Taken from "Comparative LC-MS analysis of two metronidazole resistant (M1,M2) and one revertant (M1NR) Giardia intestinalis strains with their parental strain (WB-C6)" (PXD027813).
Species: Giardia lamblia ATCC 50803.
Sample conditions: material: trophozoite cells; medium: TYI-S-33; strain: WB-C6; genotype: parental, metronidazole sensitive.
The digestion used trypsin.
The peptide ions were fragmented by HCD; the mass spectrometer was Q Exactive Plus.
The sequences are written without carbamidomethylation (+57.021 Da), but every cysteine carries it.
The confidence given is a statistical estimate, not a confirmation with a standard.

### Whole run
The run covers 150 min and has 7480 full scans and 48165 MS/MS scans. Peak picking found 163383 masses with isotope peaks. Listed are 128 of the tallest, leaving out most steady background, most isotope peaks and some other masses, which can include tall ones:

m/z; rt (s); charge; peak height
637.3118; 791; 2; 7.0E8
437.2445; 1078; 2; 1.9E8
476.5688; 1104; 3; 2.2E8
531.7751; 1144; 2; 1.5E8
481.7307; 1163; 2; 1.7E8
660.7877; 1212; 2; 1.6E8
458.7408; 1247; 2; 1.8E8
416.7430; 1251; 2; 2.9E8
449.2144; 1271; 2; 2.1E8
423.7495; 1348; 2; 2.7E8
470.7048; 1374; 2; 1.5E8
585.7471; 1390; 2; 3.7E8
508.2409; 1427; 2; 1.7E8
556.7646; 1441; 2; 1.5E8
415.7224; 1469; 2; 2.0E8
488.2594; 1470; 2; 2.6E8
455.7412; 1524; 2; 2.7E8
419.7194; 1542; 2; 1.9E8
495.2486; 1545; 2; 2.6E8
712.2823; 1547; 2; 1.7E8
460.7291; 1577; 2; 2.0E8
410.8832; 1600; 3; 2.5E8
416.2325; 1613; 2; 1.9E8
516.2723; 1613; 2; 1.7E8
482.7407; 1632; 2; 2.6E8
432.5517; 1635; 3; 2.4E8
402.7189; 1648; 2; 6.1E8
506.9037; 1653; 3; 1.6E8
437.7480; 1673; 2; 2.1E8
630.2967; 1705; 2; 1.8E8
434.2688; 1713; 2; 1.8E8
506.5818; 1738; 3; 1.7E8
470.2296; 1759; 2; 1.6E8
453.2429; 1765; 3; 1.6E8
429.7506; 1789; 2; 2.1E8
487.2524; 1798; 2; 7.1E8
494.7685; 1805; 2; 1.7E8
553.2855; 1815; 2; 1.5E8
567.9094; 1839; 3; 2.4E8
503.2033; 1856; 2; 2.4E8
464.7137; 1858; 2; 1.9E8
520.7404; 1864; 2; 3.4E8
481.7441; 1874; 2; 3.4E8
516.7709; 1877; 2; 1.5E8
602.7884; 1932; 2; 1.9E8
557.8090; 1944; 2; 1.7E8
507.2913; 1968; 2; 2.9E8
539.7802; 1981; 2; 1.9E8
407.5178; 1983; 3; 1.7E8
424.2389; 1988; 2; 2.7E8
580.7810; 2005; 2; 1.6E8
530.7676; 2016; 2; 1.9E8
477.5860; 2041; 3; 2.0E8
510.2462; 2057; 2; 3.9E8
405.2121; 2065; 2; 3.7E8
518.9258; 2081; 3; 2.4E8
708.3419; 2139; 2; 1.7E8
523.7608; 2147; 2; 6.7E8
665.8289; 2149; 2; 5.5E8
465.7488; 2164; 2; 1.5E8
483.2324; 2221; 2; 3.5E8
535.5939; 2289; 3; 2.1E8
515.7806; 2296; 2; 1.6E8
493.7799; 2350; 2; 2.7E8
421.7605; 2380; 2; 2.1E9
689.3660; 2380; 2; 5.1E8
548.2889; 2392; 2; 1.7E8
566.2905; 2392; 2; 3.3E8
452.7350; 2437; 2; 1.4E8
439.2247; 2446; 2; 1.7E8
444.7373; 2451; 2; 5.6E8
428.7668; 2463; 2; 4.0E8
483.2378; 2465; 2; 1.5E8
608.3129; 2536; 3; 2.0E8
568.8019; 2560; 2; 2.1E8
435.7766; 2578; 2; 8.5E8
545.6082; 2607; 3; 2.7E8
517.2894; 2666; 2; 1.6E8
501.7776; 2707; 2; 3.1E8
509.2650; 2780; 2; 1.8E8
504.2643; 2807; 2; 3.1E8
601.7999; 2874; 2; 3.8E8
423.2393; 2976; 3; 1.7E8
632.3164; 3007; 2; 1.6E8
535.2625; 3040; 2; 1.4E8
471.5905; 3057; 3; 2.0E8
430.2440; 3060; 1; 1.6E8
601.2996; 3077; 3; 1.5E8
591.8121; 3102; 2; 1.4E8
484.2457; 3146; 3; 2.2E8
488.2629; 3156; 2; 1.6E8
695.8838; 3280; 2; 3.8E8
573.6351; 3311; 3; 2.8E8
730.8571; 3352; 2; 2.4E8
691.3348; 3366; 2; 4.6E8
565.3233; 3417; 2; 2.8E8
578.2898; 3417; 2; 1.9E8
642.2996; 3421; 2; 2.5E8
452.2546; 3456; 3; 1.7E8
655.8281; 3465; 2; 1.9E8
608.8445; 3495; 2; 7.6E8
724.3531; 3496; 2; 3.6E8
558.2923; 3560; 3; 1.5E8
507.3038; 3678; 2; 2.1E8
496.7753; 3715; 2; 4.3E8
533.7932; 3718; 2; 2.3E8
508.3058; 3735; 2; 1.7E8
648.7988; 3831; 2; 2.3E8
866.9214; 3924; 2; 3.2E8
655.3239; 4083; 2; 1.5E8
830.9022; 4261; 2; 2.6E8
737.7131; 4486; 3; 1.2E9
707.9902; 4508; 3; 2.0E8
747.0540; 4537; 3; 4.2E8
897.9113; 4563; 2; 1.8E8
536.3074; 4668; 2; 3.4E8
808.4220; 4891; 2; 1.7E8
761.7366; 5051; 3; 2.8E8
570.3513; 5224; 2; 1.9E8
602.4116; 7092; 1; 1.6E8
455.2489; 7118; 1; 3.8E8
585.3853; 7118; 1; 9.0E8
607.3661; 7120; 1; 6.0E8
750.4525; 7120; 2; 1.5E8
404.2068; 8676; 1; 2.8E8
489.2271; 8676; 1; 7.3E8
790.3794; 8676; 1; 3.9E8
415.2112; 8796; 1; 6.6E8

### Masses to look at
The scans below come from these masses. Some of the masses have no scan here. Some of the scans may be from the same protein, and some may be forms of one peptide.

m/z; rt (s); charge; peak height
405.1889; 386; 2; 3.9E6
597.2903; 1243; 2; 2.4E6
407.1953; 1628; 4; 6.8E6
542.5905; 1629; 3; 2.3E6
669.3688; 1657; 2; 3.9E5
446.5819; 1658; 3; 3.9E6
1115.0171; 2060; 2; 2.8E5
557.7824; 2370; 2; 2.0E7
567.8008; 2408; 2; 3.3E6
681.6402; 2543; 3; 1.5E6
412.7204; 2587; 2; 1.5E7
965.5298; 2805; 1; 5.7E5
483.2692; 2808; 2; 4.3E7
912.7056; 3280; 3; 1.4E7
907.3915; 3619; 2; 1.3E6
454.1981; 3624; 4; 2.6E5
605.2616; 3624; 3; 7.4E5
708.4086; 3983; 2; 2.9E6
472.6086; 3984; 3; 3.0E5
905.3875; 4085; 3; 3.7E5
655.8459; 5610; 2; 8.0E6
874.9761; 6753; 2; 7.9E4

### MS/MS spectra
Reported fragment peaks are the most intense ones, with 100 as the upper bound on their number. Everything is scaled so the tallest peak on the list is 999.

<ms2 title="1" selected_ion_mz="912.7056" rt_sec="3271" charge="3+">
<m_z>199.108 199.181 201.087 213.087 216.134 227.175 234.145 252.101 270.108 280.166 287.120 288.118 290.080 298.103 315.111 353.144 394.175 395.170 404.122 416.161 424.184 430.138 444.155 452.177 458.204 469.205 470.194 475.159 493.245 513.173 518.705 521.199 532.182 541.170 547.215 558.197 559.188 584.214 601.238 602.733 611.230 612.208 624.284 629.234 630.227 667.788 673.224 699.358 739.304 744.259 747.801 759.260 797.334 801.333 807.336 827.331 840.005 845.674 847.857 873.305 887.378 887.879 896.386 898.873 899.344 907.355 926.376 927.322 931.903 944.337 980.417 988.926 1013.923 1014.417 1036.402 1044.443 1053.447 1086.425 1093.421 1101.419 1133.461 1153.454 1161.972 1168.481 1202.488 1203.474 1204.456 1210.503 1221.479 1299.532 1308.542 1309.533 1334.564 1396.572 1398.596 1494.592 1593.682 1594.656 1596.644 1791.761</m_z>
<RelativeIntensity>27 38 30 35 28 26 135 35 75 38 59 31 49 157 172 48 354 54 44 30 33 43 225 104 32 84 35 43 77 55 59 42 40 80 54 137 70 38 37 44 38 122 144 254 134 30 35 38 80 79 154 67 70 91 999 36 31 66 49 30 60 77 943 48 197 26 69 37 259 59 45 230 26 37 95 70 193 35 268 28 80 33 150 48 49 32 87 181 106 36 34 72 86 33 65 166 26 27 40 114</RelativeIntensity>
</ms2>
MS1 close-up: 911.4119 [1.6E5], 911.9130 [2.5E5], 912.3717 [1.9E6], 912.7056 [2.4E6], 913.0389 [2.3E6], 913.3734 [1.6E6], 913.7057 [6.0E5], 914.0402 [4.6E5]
Ions assigned: 234.145 y2; 394.175 y3; 493.245 y4; 624.284 y5; 739.304 y6; 899.344 y7; 1036.402 y8; 518.705 y8++; 1093.421 y9; 547.215 y9++; 1221.479 y10; 1334.564 y11; 667.788 y11++; 1494.592 y12; 747.801 y12++; 797.334 y13++; 847.857 y14++; 1791.761 y15; 896.386 y15++; 931.903 y16++; 988.926 y17++; 1053.447 y18++; 1133.461 y19++; 1161.972 y20++; 1210.503 y21++; 807.336 y21+++; 845.674 y22+++; 201.087 b2; 759.260 b7; 873.305 b8; 944.337 b9; 216.134 y2-H2O; 1203.474 y10-H2O; 1204.456 y10-NH3; 602.733 y10-NH3++; 887.378 y15-H2O++; 887.879 y15-NH3++; 980.417 y17-NH3++; 1044.443 y18-H2O++; 1153.454 y20-NH3++; 298.103 b3-H2O; 452.177 b5-H2O; 612.208 b6-H2O; 927.322 b9-NH3; 288.118 a3; 199.108 int(PT); 213.087 int(DP); 270.108 int(DPG); 290.080 int(CE); 315.111 int(PGC); 404.122 int(CEN); 430.138 int(DPGC); 444.155 int(PGCE); 458.204 int(PTVC); 475.159 int(CENA); 558.197 int(PGCEN); 629.234 int(PGCENA)
Rank 1: EADPGCENAPTVCLQGHCDMVCSK selected as M+1 - 99%

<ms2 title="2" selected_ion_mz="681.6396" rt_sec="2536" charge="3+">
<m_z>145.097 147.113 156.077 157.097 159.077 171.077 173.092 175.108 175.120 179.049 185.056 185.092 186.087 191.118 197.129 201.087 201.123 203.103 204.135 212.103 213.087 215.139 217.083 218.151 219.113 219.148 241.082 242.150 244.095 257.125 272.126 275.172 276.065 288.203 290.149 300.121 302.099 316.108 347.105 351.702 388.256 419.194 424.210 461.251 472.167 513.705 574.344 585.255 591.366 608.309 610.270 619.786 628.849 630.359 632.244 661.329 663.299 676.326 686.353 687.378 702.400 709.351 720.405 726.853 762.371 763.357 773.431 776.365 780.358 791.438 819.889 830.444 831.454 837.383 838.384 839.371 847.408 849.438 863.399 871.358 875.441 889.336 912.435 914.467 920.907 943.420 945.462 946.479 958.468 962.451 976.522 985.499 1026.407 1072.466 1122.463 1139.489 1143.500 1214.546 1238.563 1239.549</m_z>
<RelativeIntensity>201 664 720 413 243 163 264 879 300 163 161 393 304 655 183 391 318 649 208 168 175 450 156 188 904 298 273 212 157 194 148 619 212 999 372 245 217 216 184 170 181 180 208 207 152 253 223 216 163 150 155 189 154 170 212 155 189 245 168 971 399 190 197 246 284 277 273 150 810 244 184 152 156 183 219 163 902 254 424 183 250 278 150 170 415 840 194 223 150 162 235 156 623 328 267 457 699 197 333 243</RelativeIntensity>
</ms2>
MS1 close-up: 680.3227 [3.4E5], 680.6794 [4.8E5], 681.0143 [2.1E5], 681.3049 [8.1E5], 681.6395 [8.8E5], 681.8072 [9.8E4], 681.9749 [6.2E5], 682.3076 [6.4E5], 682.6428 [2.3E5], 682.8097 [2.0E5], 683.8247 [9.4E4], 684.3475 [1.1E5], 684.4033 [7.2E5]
Ions assigned: 156.077 y1; 316.108 y2; 632.244 y5; 889.336 y7; 1026.407 y8; 513.705 y8++; 1139.489 y9; 1238.563 y10; 619.786 y10++; 676.326 y11++; 726.853 y12++; 762.371 y13++; 819.889 y14++; 863.399 y15++; 920.907 y16++; 203.103 b2; 1122.463 y9-NH3; 185.092 b2-H2O; 300.121 b3-H2O; 175.108 a2
Rank 1: TTDSDATIVIHEQSQTCH - 99%

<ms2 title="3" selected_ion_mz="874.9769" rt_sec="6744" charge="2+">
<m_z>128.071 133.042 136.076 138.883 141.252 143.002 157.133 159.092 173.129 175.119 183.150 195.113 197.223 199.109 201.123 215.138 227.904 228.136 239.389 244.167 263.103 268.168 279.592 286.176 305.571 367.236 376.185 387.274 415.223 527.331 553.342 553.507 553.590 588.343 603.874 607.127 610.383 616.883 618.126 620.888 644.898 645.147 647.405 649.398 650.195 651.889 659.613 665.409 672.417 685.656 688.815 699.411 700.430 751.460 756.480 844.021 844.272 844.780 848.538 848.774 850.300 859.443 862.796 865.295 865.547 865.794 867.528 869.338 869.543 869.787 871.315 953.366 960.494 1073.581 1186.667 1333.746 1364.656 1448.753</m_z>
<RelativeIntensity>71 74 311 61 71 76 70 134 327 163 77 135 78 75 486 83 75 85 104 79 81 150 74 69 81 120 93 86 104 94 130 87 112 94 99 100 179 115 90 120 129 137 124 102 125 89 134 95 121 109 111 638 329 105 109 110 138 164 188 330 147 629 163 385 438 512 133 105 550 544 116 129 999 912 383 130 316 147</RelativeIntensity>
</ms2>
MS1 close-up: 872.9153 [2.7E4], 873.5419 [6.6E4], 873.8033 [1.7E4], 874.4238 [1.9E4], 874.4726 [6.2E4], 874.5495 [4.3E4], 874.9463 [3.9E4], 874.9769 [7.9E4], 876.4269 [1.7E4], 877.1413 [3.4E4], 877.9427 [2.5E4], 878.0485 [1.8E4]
Ions assigned: 175.119 y1; 387.274 y3; 699.411 y6; 859.443 y7; 960.494 y8; 1073.581 y9; 1186.667 y10; 1333.746 y11; 1448.753 y12; 201.123 b2; 415.223 b4; 173.129 a2; 376.185 int(DFL); 133.042 immonium C(cam)
Rank 1: SLVDFLLTCPSQVIR selected as M+1 - 99%

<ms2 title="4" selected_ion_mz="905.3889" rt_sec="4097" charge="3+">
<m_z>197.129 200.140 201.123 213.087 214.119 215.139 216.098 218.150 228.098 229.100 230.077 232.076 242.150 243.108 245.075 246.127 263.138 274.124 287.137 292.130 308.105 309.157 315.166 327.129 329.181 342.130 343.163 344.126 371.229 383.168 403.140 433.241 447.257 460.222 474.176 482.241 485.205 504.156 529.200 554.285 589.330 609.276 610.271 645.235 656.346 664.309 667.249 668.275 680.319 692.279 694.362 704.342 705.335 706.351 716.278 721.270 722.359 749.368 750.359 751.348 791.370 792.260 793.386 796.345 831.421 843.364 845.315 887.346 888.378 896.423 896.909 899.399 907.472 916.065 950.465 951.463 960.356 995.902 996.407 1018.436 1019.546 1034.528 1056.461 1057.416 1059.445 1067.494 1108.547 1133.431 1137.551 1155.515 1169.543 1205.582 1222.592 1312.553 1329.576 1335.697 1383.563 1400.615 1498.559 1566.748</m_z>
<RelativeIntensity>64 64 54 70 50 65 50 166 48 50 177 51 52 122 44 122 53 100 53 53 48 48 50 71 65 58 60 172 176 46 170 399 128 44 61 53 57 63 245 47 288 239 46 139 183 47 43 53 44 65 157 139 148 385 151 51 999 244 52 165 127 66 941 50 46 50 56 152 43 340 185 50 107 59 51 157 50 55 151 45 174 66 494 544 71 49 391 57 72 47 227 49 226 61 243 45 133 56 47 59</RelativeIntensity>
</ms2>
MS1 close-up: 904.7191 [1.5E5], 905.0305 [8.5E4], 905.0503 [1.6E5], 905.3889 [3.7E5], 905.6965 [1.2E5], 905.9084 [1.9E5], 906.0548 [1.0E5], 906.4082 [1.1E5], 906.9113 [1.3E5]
Ions assigned: 218.150 y2; 433.241 y4; 589.330 y6; 749.368 y7; 896.423 y8; 1056.461 y9; 1169.543 y10; 1329.576 y11; 1400.615 y12; 995.902 y17++; 216.098 b3; 287.137 b4; 609.276 b7; 722.359 b8; 950.465 b10; 1312.553 b13; 1383.563 b14; 200.140 y2-H2O; 201.123 y2-NH3; 329.181 y3-NH3; 704.342 b8-H2O; 705.335 b8-NH3; 694.362 a8; 315.166 int(VSQ); 344.126 int(PMD); 504.156 int(PMDC); 951.463 b10 13C; 996.407 y17++ 13C
Rank 1: GGTAHNAIPMDCSACLCFCGVSQAK selected as M+2 - 99%

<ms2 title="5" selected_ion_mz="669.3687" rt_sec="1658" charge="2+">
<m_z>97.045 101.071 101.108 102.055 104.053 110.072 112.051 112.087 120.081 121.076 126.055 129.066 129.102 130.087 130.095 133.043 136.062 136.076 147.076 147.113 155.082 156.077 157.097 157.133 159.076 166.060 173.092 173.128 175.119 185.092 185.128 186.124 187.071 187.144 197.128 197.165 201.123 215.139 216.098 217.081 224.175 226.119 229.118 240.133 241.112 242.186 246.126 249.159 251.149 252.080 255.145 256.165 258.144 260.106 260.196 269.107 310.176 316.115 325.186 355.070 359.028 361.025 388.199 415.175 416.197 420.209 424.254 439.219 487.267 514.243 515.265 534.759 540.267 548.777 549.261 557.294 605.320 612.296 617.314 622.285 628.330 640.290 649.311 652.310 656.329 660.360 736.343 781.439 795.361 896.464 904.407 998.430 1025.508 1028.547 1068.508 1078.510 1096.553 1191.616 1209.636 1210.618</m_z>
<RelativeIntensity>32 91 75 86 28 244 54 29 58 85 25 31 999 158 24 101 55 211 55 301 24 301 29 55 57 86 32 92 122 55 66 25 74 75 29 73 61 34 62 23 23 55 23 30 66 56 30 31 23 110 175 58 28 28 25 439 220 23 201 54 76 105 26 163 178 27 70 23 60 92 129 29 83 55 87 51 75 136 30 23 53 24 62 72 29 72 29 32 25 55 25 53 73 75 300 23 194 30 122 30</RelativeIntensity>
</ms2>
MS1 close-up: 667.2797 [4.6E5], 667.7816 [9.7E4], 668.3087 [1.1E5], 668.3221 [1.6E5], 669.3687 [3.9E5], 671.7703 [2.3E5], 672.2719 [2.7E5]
Ions assigned: 147.113 y1; 310.176 y2; 439.219 y3; 540.267 y4; 781.439 y6; 896.464 y7; 1025.508 y8; 1096.553 y9; 548.777 y9++; 1209.636 y10; 605.320 y10++; 242.186 b2; 557.294 b5; 1028.547 b9; 1191.616 b10; 129.102 y1-H2O; 130.087 y1-NH3; 224.175 b2-H2O; 424.254 b4-H2O; 101.108 a1; 660.360 p-H2O++; 316.115 int(AED); 102.055 immonium E; 136.076 immonium Y
Rank 1: KLAEDLKTEYK - 99%

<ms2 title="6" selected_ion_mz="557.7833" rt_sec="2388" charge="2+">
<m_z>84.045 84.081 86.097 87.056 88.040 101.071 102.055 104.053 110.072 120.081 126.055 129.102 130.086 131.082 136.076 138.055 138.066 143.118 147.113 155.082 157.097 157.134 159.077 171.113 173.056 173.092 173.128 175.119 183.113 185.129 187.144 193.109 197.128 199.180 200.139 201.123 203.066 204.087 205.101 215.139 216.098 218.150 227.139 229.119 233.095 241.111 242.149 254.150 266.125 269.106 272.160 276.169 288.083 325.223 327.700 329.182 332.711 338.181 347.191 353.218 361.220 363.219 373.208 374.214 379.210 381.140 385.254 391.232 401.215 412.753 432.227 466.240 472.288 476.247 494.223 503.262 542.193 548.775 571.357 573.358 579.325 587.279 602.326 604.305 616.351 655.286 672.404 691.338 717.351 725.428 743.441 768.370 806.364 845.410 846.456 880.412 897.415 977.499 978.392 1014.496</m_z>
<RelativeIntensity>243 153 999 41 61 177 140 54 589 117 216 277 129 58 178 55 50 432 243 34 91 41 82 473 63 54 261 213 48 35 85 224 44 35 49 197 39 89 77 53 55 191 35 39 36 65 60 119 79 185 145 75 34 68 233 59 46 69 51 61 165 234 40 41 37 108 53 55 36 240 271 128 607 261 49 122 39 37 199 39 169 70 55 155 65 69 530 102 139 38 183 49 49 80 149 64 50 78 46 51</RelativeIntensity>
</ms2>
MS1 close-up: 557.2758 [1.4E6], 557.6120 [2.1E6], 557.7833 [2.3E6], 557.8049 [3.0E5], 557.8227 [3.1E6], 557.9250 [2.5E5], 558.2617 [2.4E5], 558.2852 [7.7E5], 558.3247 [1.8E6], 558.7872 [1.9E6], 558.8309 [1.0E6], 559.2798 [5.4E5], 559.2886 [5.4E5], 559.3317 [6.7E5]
Ions assigned: 147.113 y1; 218.150 y2; 347.191 y3; 573.358 y5; 846.456 y8; 977.499 y9; 269.106 b2; 655.286 b6; 768.370 b7; 897.415 b8; 129.102 y1-H2O; 130.086 y1-NH3; 200.139 y2-H2O; 201.123 y2-NH3; 329.182 y3-H2O; 241.111 a2; 548.775 p-H2O++; 84.045 immonium E-H2O; 84.081 immonium K-NH3; 86.097 immonium L/I; 88.040 immonium D; 102.055 immonium E; 104.053 immonium M; 110.072 immonium H
Rank 1: HMGTDLLEAK - 99%

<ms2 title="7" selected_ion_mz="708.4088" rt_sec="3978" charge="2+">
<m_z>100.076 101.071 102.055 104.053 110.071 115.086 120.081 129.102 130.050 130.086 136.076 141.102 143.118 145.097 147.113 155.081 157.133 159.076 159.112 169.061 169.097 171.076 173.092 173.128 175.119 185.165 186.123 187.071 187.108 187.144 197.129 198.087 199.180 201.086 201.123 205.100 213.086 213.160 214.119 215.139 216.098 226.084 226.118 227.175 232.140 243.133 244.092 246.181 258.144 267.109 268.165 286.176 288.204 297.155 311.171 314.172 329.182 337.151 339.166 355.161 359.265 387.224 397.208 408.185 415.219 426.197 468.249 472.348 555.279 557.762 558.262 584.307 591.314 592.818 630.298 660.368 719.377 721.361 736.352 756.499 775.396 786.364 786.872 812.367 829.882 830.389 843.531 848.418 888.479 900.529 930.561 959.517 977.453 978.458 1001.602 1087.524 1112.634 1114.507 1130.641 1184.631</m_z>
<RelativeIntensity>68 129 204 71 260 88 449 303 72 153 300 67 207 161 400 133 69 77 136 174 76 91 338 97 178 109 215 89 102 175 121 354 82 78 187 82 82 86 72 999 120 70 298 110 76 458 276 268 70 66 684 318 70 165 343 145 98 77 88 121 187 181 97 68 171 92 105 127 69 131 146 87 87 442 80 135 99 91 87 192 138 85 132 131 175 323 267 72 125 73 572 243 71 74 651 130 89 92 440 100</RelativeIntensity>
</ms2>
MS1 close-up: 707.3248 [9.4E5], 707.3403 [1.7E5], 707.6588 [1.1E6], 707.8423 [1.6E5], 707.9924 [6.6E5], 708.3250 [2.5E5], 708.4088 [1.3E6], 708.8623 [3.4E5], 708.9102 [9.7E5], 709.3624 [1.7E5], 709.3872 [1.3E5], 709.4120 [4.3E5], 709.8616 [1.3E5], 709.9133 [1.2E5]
Ions assigned: 147.113 y1; 246.181 y2; 359.265 y3; 472.348 y4; 756.499 y7; 843.531 y8; 930.561 y9; 1001.602 y10; 1130.641 y11; 173.092 b2; 286.176 b3; 415.219 b4; 129.102 y1-H2O; 130.086 y1-NH3; 1112.634 y11-H2O; 155.081 b2-H2O; 268.165 b3-H2O; 397.208 b4-H2O; 468.249 b5-H2O; 555.279 b6-H2O; 145.097 a2; 387.224 a4; 314.172 int(IEA); 102.055 immonium E
Rank 1: ATIEASSGNLLIVK - 99%

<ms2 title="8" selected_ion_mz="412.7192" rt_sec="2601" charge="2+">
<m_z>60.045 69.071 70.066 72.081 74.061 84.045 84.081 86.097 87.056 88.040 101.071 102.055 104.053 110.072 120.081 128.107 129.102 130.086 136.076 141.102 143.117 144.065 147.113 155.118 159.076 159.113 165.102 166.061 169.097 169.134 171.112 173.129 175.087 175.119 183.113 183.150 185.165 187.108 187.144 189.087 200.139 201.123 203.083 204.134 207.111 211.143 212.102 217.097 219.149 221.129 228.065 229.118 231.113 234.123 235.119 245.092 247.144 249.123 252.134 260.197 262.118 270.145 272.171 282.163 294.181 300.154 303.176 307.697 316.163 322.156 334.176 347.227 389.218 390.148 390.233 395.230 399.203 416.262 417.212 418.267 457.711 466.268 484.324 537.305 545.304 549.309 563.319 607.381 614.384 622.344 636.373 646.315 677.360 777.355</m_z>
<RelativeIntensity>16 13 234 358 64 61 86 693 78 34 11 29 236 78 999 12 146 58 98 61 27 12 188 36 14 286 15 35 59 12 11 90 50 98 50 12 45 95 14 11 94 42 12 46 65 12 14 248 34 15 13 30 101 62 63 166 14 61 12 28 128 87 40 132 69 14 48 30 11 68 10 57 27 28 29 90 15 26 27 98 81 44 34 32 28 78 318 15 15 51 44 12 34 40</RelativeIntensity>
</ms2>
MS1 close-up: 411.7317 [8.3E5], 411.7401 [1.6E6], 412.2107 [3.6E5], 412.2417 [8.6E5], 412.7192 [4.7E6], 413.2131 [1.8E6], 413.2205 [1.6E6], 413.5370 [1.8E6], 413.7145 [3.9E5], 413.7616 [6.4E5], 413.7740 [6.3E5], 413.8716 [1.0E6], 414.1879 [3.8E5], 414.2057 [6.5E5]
Ions assigned: 147.113 y1; 294.181 y2; 395.230 y3; 466.268 y4; 563.319 y5; 282.163 y5++; 677.360 y6; 262.118 b2; 129.102 y1-H2O; 130.086 y1-NH3; 545.304 y5-H2O; 245.092 b2-NH3; 234.123 a2; 252.134 int(PAT-H2O); 270.145 int(PAT); 417.212 int(PATF); 70.066 immonium P; 74.061 immonium T; 84.081 immonium K-NH3; 87.056 immonium N; 120.081 immonium F
Rank 1: FNPATFK - 99%

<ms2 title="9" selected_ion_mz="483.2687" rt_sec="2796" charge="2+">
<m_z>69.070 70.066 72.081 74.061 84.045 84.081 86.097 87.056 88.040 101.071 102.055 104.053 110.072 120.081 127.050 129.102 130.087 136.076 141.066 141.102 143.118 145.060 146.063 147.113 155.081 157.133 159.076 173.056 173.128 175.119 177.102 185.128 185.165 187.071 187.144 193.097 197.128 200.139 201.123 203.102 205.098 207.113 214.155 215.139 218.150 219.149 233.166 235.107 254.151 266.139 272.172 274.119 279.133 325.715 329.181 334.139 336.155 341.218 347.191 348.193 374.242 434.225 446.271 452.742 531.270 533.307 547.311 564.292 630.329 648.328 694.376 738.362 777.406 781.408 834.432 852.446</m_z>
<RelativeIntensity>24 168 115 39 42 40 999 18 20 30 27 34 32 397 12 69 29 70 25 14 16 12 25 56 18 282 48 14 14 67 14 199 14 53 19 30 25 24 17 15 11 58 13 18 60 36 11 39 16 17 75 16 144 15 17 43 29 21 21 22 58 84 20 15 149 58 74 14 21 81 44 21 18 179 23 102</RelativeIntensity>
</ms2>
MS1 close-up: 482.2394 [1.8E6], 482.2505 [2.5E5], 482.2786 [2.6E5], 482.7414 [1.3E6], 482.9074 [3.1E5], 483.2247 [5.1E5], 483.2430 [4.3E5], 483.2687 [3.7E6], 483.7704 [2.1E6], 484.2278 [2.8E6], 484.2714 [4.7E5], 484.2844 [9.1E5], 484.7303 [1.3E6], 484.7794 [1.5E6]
Ions assigned: 147.113 y1; 218.150 y2; 347.191 y3; 434.225 y4; 547.311 y5; 694.376 y6; 781.408 y7; 852.446 y8; 185.128 b2; 129.102 y1-H2O; 130.087 y1-NH3; 200.139 y2-H2O; 201.123 y2-NH3; 329.181 y3-H2O; 834.432 y8-H2O; 254.151 b3-H2O; 157.133 a2; 141.066 int(AS-H2O); 159.076 int(AS); 207.113 int(SF-CO); 235.107 int(SF); 348.193 int(SFI); 84.045 immonium E-H2O; 84.081 immonium K-NH3; 86.097 immonium L/I; 102.055 immonium E; 120.081 immonium F
Rank 1: IASFISEAK - 99%

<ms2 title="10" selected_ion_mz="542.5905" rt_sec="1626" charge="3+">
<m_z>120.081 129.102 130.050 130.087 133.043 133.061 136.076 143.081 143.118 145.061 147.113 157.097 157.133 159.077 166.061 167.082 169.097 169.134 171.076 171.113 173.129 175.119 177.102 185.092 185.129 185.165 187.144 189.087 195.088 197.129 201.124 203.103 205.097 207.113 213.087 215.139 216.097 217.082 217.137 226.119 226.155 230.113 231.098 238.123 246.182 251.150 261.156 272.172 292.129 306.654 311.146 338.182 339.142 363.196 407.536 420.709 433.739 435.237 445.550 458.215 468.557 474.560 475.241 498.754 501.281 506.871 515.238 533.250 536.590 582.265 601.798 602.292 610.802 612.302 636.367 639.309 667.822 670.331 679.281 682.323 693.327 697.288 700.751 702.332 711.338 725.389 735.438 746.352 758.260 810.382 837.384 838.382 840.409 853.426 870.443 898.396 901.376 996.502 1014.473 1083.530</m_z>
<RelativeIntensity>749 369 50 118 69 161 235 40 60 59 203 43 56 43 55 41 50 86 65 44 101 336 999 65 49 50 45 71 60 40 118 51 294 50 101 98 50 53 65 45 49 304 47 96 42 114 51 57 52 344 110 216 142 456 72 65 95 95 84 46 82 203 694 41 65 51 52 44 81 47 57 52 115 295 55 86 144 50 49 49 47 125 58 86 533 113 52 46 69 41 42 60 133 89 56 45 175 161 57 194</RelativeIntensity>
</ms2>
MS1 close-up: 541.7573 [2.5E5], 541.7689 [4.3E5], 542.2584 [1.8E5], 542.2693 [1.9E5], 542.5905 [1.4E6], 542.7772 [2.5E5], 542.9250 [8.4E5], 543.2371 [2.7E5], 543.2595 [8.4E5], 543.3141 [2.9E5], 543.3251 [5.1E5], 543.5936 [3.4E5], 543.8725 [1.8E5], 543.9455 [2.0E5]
Ions assigned: 175.119 y1; 338.182 y2; 475.241 y3; 238.123 y3++; 612.302 y4; 306.654 y4++; 725.389 y5; 363.196 y5++; 840.409 y6; 420.709 y6++; 996.502 y8; 498.754 y8++; 1083.530 y9; 610.802 y10++; 639.309 y11++; 667.822 y12++; 445.550 y12+++; 711.338 y13++; 474.560 y13+++; 205.097 b2; 292.129 b3; 901.376 b10; 1014.473 b11; 458.215 y3-NH3; 601.798 y10-H2O++; 602.292 y10-NH3++; 702.332 y13-H2O++; 177.102 a2; 536.590 p-H2O+++; 129.102 int(GV-CO); 145.061 int(SG); 157.097 int(GV); 195.088 int(GH); 251.150 int(IH); 339.142 int(SGGH); 120.081 immonium F; 136.076 immonium Y
Rank 1: GFSGGHSGVDIHHYR - 99%

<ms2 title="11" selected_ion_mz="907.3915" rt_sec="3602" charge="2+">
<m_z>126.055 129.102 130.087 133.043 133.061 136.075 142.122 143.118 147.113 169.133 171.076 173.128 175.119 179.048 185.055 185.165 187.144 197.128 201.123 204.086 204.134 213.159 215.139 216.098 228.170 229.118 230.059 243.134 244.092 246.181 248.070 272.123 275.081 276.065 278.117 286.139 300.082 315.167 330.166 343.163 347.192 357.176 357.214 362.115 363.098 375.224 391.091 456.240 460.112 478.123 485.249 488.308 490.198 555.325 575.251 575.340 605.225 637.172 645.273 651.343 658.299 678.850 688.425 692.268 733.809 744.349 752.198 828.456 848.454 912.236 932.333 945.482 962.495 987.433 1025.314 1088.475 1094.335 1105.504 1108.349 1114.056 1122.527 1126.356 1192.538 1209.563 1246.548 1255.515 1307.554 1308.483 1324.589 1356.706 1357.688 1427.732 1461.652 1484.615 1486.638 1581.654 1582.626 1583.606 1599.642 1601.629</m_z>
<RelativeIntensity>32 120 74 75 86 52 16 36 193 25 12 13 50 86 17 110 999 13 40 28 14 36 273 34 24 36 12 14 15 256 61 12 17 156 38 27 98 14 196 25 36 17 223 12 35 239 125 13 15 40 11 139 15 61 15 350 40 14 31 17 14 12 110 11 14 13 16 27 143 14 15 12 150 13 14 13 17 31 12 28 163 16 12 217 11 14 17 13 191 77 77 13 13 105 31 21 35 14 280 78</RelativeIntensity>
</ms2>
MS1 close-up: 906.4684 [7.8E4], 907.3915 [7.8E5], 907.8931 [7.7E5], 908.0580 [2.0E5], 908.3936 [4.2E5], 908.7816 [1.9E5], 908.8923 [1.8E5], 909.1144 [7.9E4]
Ions assigned: 147.113 y1; 246.181 y2; 375.224 y3; 488.308 y4; 575.340 y5; 688.425 y6; 848.454 y7; 962.495 y8; 1122.527 y9; 1209.563 y10; 1324.589 y11; 1484.615 y12; 1599.642 y13; 215.139 b2; 330.166 b3; 490.198 b4; 605.225 b5; 1126.356 b9; 129.102 y1-H2O; 130.087 y1-NH3; 228.170 y2-H2O; 357.214 y3-H2O; 1105.504 y9-NH3; 1192.538 y10-NH3; 1307.554 y11-NH3; 733.809 y12-H2O++; 1582.626 y13-NH3; 197.128 b2-H2O; 1108.349 b9-H2O; 187.144 a2; 173.128 int(LS-CO); 201.123 int(LS); 229.118 int(ID); 230.059 int(SC-H2O); 243.134 int(IE); 248.070 int(SC); 275.081 int(CN); 276.065 int(DC); 362.115 int(SCN); 363.098 int(CDS); 391.091 int(DCD); 478.123 int(DCDS); 133.043 immonium C(cam)
Rank 1: TIDCDSCNCLSIEVK - 99%

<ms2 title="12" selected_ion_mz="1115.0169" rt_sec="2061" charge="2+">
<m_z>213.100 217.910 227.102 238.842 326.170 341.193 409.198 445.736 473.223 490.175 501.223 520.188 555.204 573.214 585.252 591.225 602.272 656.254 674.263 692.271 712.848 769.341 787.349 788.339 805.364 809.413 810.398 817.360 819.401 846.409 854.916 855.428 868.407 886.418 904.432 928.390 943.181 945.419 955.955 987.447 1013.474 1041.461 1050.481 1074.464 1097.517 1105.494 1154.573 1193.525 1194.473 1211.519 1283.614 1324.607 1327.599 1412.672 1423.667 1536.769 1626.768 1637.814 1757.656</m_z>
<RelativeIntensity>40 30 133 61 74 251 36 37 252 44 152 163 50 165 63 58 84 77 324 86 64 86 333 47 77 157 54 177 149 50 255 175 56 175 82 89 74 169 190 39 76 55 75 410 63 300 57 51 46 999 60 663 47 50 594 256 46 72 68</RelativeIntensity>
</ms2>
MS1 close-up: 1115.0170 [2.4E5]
Ions assigned: 341.193 y3; 501.223 y4; 602.272 y5; 817.360 y7; 945.419 y8; 1074.464 y9; 1211.519 y10; 1324.607 y11; 1423.667 y12; 1536.769 y13; 1637.814 y14; 819.401 y14++; 854.916 y15++; 955.955 y17++; 1013.474 y18++; 520.188 b5; 591.225 b6; 692.271 b7; 805.364 b8; 904.432 b9; 1154.573 b11; 1283.614 b12; 1626.768 b15; 1041.461 b19++; 585.252 y5-NH3; 928.390 y8-NH3; 1193.525 y10-H2O; 810.398 y14-H2O++; 846.409 y15-NH3++; 573.214 b6-H2O; 674.263 b7-H2O; 787.349 b8-H2O; 886.418 b9-H2O; 1105.494 p-H2O++
Rank 1: TTDSDATIVIHEQSQTCHGK selected as M+1 - 99%

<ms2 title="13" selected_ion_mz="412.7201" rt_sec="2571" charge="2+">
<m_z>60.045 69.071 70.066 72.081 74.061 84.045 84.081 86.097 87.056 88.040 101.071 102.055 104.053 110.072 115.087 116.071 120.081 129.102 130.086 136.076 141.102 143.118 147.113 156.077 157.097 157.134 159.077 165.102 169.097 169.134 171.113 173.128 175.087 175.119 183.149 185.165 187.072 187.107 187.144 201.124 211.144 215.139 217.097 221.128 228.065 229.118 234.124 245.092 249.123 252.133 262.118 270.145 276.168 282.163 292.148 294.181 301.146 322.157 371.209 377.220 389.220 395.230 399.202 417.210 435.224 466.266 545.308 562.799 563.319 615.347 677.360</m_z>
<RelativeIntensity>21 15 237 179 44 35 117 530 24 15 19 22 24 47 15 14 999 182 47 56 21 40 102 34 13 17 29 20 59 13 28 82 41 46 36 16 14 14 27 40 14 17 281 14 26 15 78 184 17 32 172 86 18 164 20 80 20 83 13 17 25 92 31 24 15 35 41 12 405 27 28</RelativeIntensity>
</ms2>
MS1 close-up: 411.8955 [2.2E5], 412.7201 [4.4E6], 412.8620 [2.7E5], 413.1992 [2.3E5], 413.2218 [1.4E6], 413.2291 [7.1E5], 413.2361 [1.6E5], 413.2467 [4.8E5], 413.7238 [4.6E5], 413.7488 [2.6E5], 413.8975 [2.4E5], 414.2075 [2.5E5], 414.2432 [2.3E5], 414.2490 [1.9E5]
The same precursor as scan 8. The peaks in common include scan 8's b2, y1, y2, y3, y4, y5, y5++ and y6.
Ions assigned: 147.113 y1; 294.181 y2; 395.230 y3; 466.266 y4; 563.319 y5; 282.163 y5++; 677.360 y6; 262.118 b2; 129.102 y1-H2O; 130.086 y1-NH3; 377.220 y3-H2O; 545.308 y5-H2O; 245.092 b2-NH3; 234.124 a2; 141.102 int(PA-CO); 169.097 int(PA); 221.128 int(TF-CO); 249.123 int(TF); 252.133 int(PAT-H2O); 270.145 int(PAT); 70.066 immonium P; 74.061 immonium T; 84.081 immonium K-NH3; 87.056 immonium N; 120.081 immonium F
Rank 1: FNPATFK - 99%

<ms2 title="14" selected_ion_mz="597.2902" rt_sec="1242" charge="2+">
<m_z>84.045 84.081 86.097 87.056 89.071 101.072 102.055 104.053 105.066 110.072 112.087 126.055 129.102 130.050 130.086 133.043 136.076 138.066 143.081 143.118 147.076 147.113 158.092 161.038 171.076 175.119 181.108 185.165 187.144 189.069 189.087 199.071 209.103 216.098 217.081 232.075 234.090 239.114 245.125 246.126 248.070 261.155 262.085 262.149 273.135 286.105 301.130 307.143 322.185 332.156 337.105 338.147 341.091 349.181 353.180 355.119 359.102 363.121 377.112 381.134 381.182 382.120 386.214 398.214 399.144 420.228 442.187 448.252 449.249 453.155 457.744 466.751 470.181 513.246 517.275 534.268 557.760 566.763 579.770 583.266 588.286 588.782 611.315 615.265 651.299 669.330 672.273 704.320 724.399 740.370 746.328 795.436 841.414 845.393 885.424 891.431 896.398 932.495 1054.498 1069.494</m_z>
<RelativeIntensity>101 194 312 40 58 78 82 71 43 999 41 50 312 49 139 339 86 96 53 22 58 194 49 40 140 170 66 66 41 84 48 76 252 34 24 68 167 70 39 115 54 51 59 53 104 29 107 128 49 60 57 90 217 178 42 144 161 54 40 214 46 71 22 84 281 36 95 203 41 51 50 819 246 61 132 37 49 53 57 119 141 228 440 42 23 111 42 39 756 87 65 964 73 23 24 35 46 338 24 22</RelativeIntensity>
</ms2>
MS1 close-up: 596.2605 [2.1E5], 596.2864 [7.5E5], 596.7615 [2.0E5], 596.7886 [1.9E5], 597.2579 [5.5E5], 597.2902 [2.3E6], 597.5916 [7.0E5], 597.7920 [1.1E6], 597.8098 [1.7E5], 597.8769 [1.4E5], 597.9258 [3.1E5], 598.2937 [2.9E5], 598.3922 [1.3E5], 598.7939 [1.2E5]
Ions assigned: 175.119 y1; 262.149 y2; 349.181 y3; 448.252 y4; 611.315 y5; 724.399 y6; 795.436 y7; 932.495 y8; 466.751 y8++; 517.275 y9++; 262.085 b2; 399.144 b3; 470.181 b4; 583.266 b5; 746.328 b6; 845.393 b7; 158.092 y1-NH3; 245.125 y2-NH3; 332.156 y3-NH3; 457.744 y8-H2O++; 381.134 b3-H2O; 133.043 a1; 234.090 a2; 442.187 a4; 588.286 p-H2O++; 588.782 p-NH3++; 181.108 int(HA-CO); 209.103 int(HA); 239.114 int(TH); 322.185 int(HAL); 86.097 immonium L/I; 110.072 immonium H; 112.087 immonium R-NH3; 136.076 immonium Y
Rank 1: CTHALYVSSR - 99%

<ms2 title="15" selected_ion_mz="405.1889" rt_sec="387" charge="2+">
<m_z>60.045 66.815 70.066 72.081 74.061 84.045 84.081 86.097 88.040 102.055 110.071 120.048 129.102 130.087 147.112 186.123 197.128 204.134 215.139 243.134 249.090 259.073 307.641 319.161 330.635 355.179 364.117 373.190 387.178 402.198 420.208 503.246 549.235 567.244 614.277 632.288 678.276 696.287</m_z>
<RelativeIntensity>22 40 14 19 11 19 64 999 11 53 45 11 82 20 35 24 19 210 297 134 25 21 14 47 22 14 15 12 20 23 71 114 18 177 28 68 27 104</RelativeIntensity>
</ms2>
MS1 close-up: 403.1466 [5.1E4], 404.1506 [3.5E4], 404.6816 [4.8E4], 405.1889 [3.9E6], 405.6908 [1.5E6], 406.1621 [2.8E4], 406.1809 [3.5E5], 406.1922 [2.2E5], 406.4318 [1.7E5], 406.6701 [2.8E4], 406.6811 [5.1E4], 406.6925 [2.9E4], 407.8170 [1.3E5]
Ions assigned: 147.112 y1; 204.134 y2; 319.161 y3; 420.208 y4; 567.244 y5; 696.287 y6; 243.134 b2; 129.102 y1-H2O; 130.087 y1-NH3; 186.123 y2-H2O; 402.198 y4-H2O; 503.246 y5-CH4SO; 549.235 y5-H2O; 632.288 y6-CH4SO; 678.276 y6-H2O; 215.139 a2; 373.190 p-CH4SO++; 249.090 int(M(ox)T); 364.117 int(M(ox)TD); 74.061 immonium T; 84.045 immonium E-H2O; 84.081 immonium K-NH3; 86.097 immonium L/I; 88.040 immonium D; 102.055 immonium E
Rank 1: LEM(ox)TDGK - 99%

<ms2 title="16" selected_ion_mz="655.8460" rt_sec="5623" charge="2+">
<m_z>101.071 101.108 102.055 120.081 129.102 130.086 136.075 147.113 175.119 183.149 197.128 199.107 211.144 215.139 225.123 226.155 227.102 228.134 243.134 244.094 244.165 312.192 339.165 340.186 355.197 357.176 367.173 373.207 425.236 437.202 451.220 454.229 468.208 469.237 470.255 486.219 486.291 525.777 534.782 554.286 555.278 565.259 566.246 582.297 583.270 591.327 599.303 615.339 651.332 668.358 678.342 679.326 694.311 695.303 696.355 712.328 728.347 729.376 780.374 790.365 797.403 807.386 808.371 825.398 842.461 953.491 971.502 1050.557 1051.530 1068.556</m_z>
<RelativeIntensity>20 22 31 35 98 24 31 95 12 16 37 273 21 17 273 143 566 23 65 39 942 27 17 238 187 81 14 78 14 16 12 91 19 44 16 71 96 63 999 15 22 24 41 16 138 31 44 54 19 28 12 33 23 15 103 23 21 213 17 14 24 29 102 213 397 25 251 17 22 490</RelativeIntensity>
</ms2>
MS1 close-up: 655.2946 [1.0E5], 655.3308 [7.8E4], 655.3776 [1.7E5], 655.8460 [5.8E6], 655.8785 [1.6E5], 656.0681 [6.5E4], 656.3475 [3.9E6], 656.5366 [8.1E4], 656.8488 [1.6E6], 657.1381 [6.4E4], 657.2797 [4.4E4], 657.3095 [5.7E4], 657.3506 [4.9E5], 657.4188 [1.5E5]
Ions assigned: 147.113 y1; 244.165 y2; 373.207 y3; 486.291 y4; 615.339 y5; 729.376 y6; 842.461 y7; 971.502 y8; 1068.556 y9; 534.782 y9++; 591.327 y10++; 243.134 b2; 340.186 b3; 696.355 b6; 825.398 b7; 129.102 y1-H2O; 130.086 y1-NH3; 226.155 y2-H2O; 355.197 y3-H2O; 953.491 y8-H2O; 1051.530 y9-NH3; 525.777 y9-H2O++; 225.123 b2-H2O; 451.220 b4-H2O; 678.342 b6-H2O; 679.326 b6-NH3; 807.386 b7-H2O; 808.371 b7-NH3; 102.055 a1; 215.139 a2; 312.192 a3; 668.358 a6; 797.403 a7; 183.149 int(LP-CO); 199.107 int(PE-CO); 211.144 int(LP); 227.102 int(PE); 228.134 int(LN); 244.094 int(NE); 339.165 int(ELN-H2O); 357.176 int(ELN); 454.229 int(PELN); 486.219 int(ELNE); 583.270 int(PELNE); 101.108 immonium K
Rank 1: (ac)-SLPELNELEPK - 99%

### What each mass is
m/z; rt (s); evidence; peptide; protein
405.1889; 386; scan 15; LEM(ox)TDGK; Aminoacyl-histidine dipeptidase (A0A644FAV9)
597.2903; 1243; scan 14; CTHALYVSSR; Aminoacyl-histidine dipeptidase (A0A644FAV9)
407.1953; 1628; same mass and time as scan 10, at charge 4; GFSGGHSGVDIHHYR; Aminoacyl-histidine dipeptidase (A0A644FAV9)
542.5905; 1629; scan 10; GFSGGHSGVDIHHYR; Aminoacyl-histidine dipeptidase (A0A644FAV9)
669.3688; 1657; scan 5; KLAEDLKTEYK; Aminoacyl-histidine dipeptidase (A0A644FAV9)
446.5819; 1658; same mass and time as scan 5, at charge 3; KLAEDLKTEYK; Aminoacyl-histidine dipeptidase (A0A644FAV9)
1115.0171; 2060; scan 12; TTDSDATIVIHEQSQTCHGK selected as M+1; Aminoacyl-histidine dipeptidase (A0A644FAV9)
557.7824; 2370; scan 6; HMGTDLLEAK; Aminoacyl-histidine dipeptidase (A0A644FAV9)
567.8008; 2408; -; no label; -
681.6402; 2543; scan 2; TTDSDATIVIHEQSQTCH; Aminoacyl-histidine dipeptidase (A0A644FAV9)
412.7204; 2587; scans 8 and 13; FNPATFK; Aminoacyl-histidine dipeptidase (A0A644FAV9)
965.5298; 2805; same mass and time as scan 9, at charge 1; IASFISEAK; Aminoacyl-histidine dipeptidase (A0A644FAV9)
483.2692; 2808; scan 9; IASFISEAK; Aminoacyl-histidine dipeptidase (A0A644FAV9)
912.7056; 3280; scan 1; EADPGCENAPTVCLQGHCDMVCSK selected as M+1; Aminoacyl-histidine dipeptidase (A0A644FAV9)
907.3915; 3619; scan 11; TIDCDSCNCLSIEVK; Aminoacyl-histidine dipeptidase (A0A644FAV9)
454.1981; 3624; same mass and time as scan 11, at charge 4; TIDCDSCNCLSIEVK; Aminoacyl-histidine dipeptidase (A0A644FAV9)
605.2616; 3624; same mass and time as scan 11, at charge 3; TIDCDSCNCLSIEVK; Aminoacyl-histidine dipeptidase (A0A644FAV9)
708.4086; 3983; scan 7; ATIEASSGNLLIVK; Aminoacyl-histidine dipeptidase (A0A644FAV9)
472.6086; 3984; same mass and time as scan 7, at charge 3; ATIEASSGNLLIVK; Aminoacyl-histidine dipeptidase (A0A644FAV9)
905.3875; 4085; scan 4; GGTAHNAIPMDCSACLCFCGVSQAK selected as M+2; Aminoacyl-histidine dipeptidase (A0A644FAV9)
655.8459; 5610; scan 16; (ac)-SLPELNELEPK; Aminoacyl-histidine dipeptidase (A0A644FAV9)
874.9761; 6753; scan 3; SLVDFLLTCPSQVIR selected as M+1; Aminoacyl-histidine dipeptidase (A0A644FAV9)

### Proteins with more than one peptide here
- Scans 1, 2, 3, 4, 5, 6, 7, 8, 9, 10, 11, 12, 13, 14, 15 and 16: 15 peptides of Aminoacyl-histidine dipeptidase (GL50803_0015832, A0A644FAV9). These scans cover residues 2-12, 49-86, 103-109, 161-170, 197-233 and 261-350 of its 509 residues.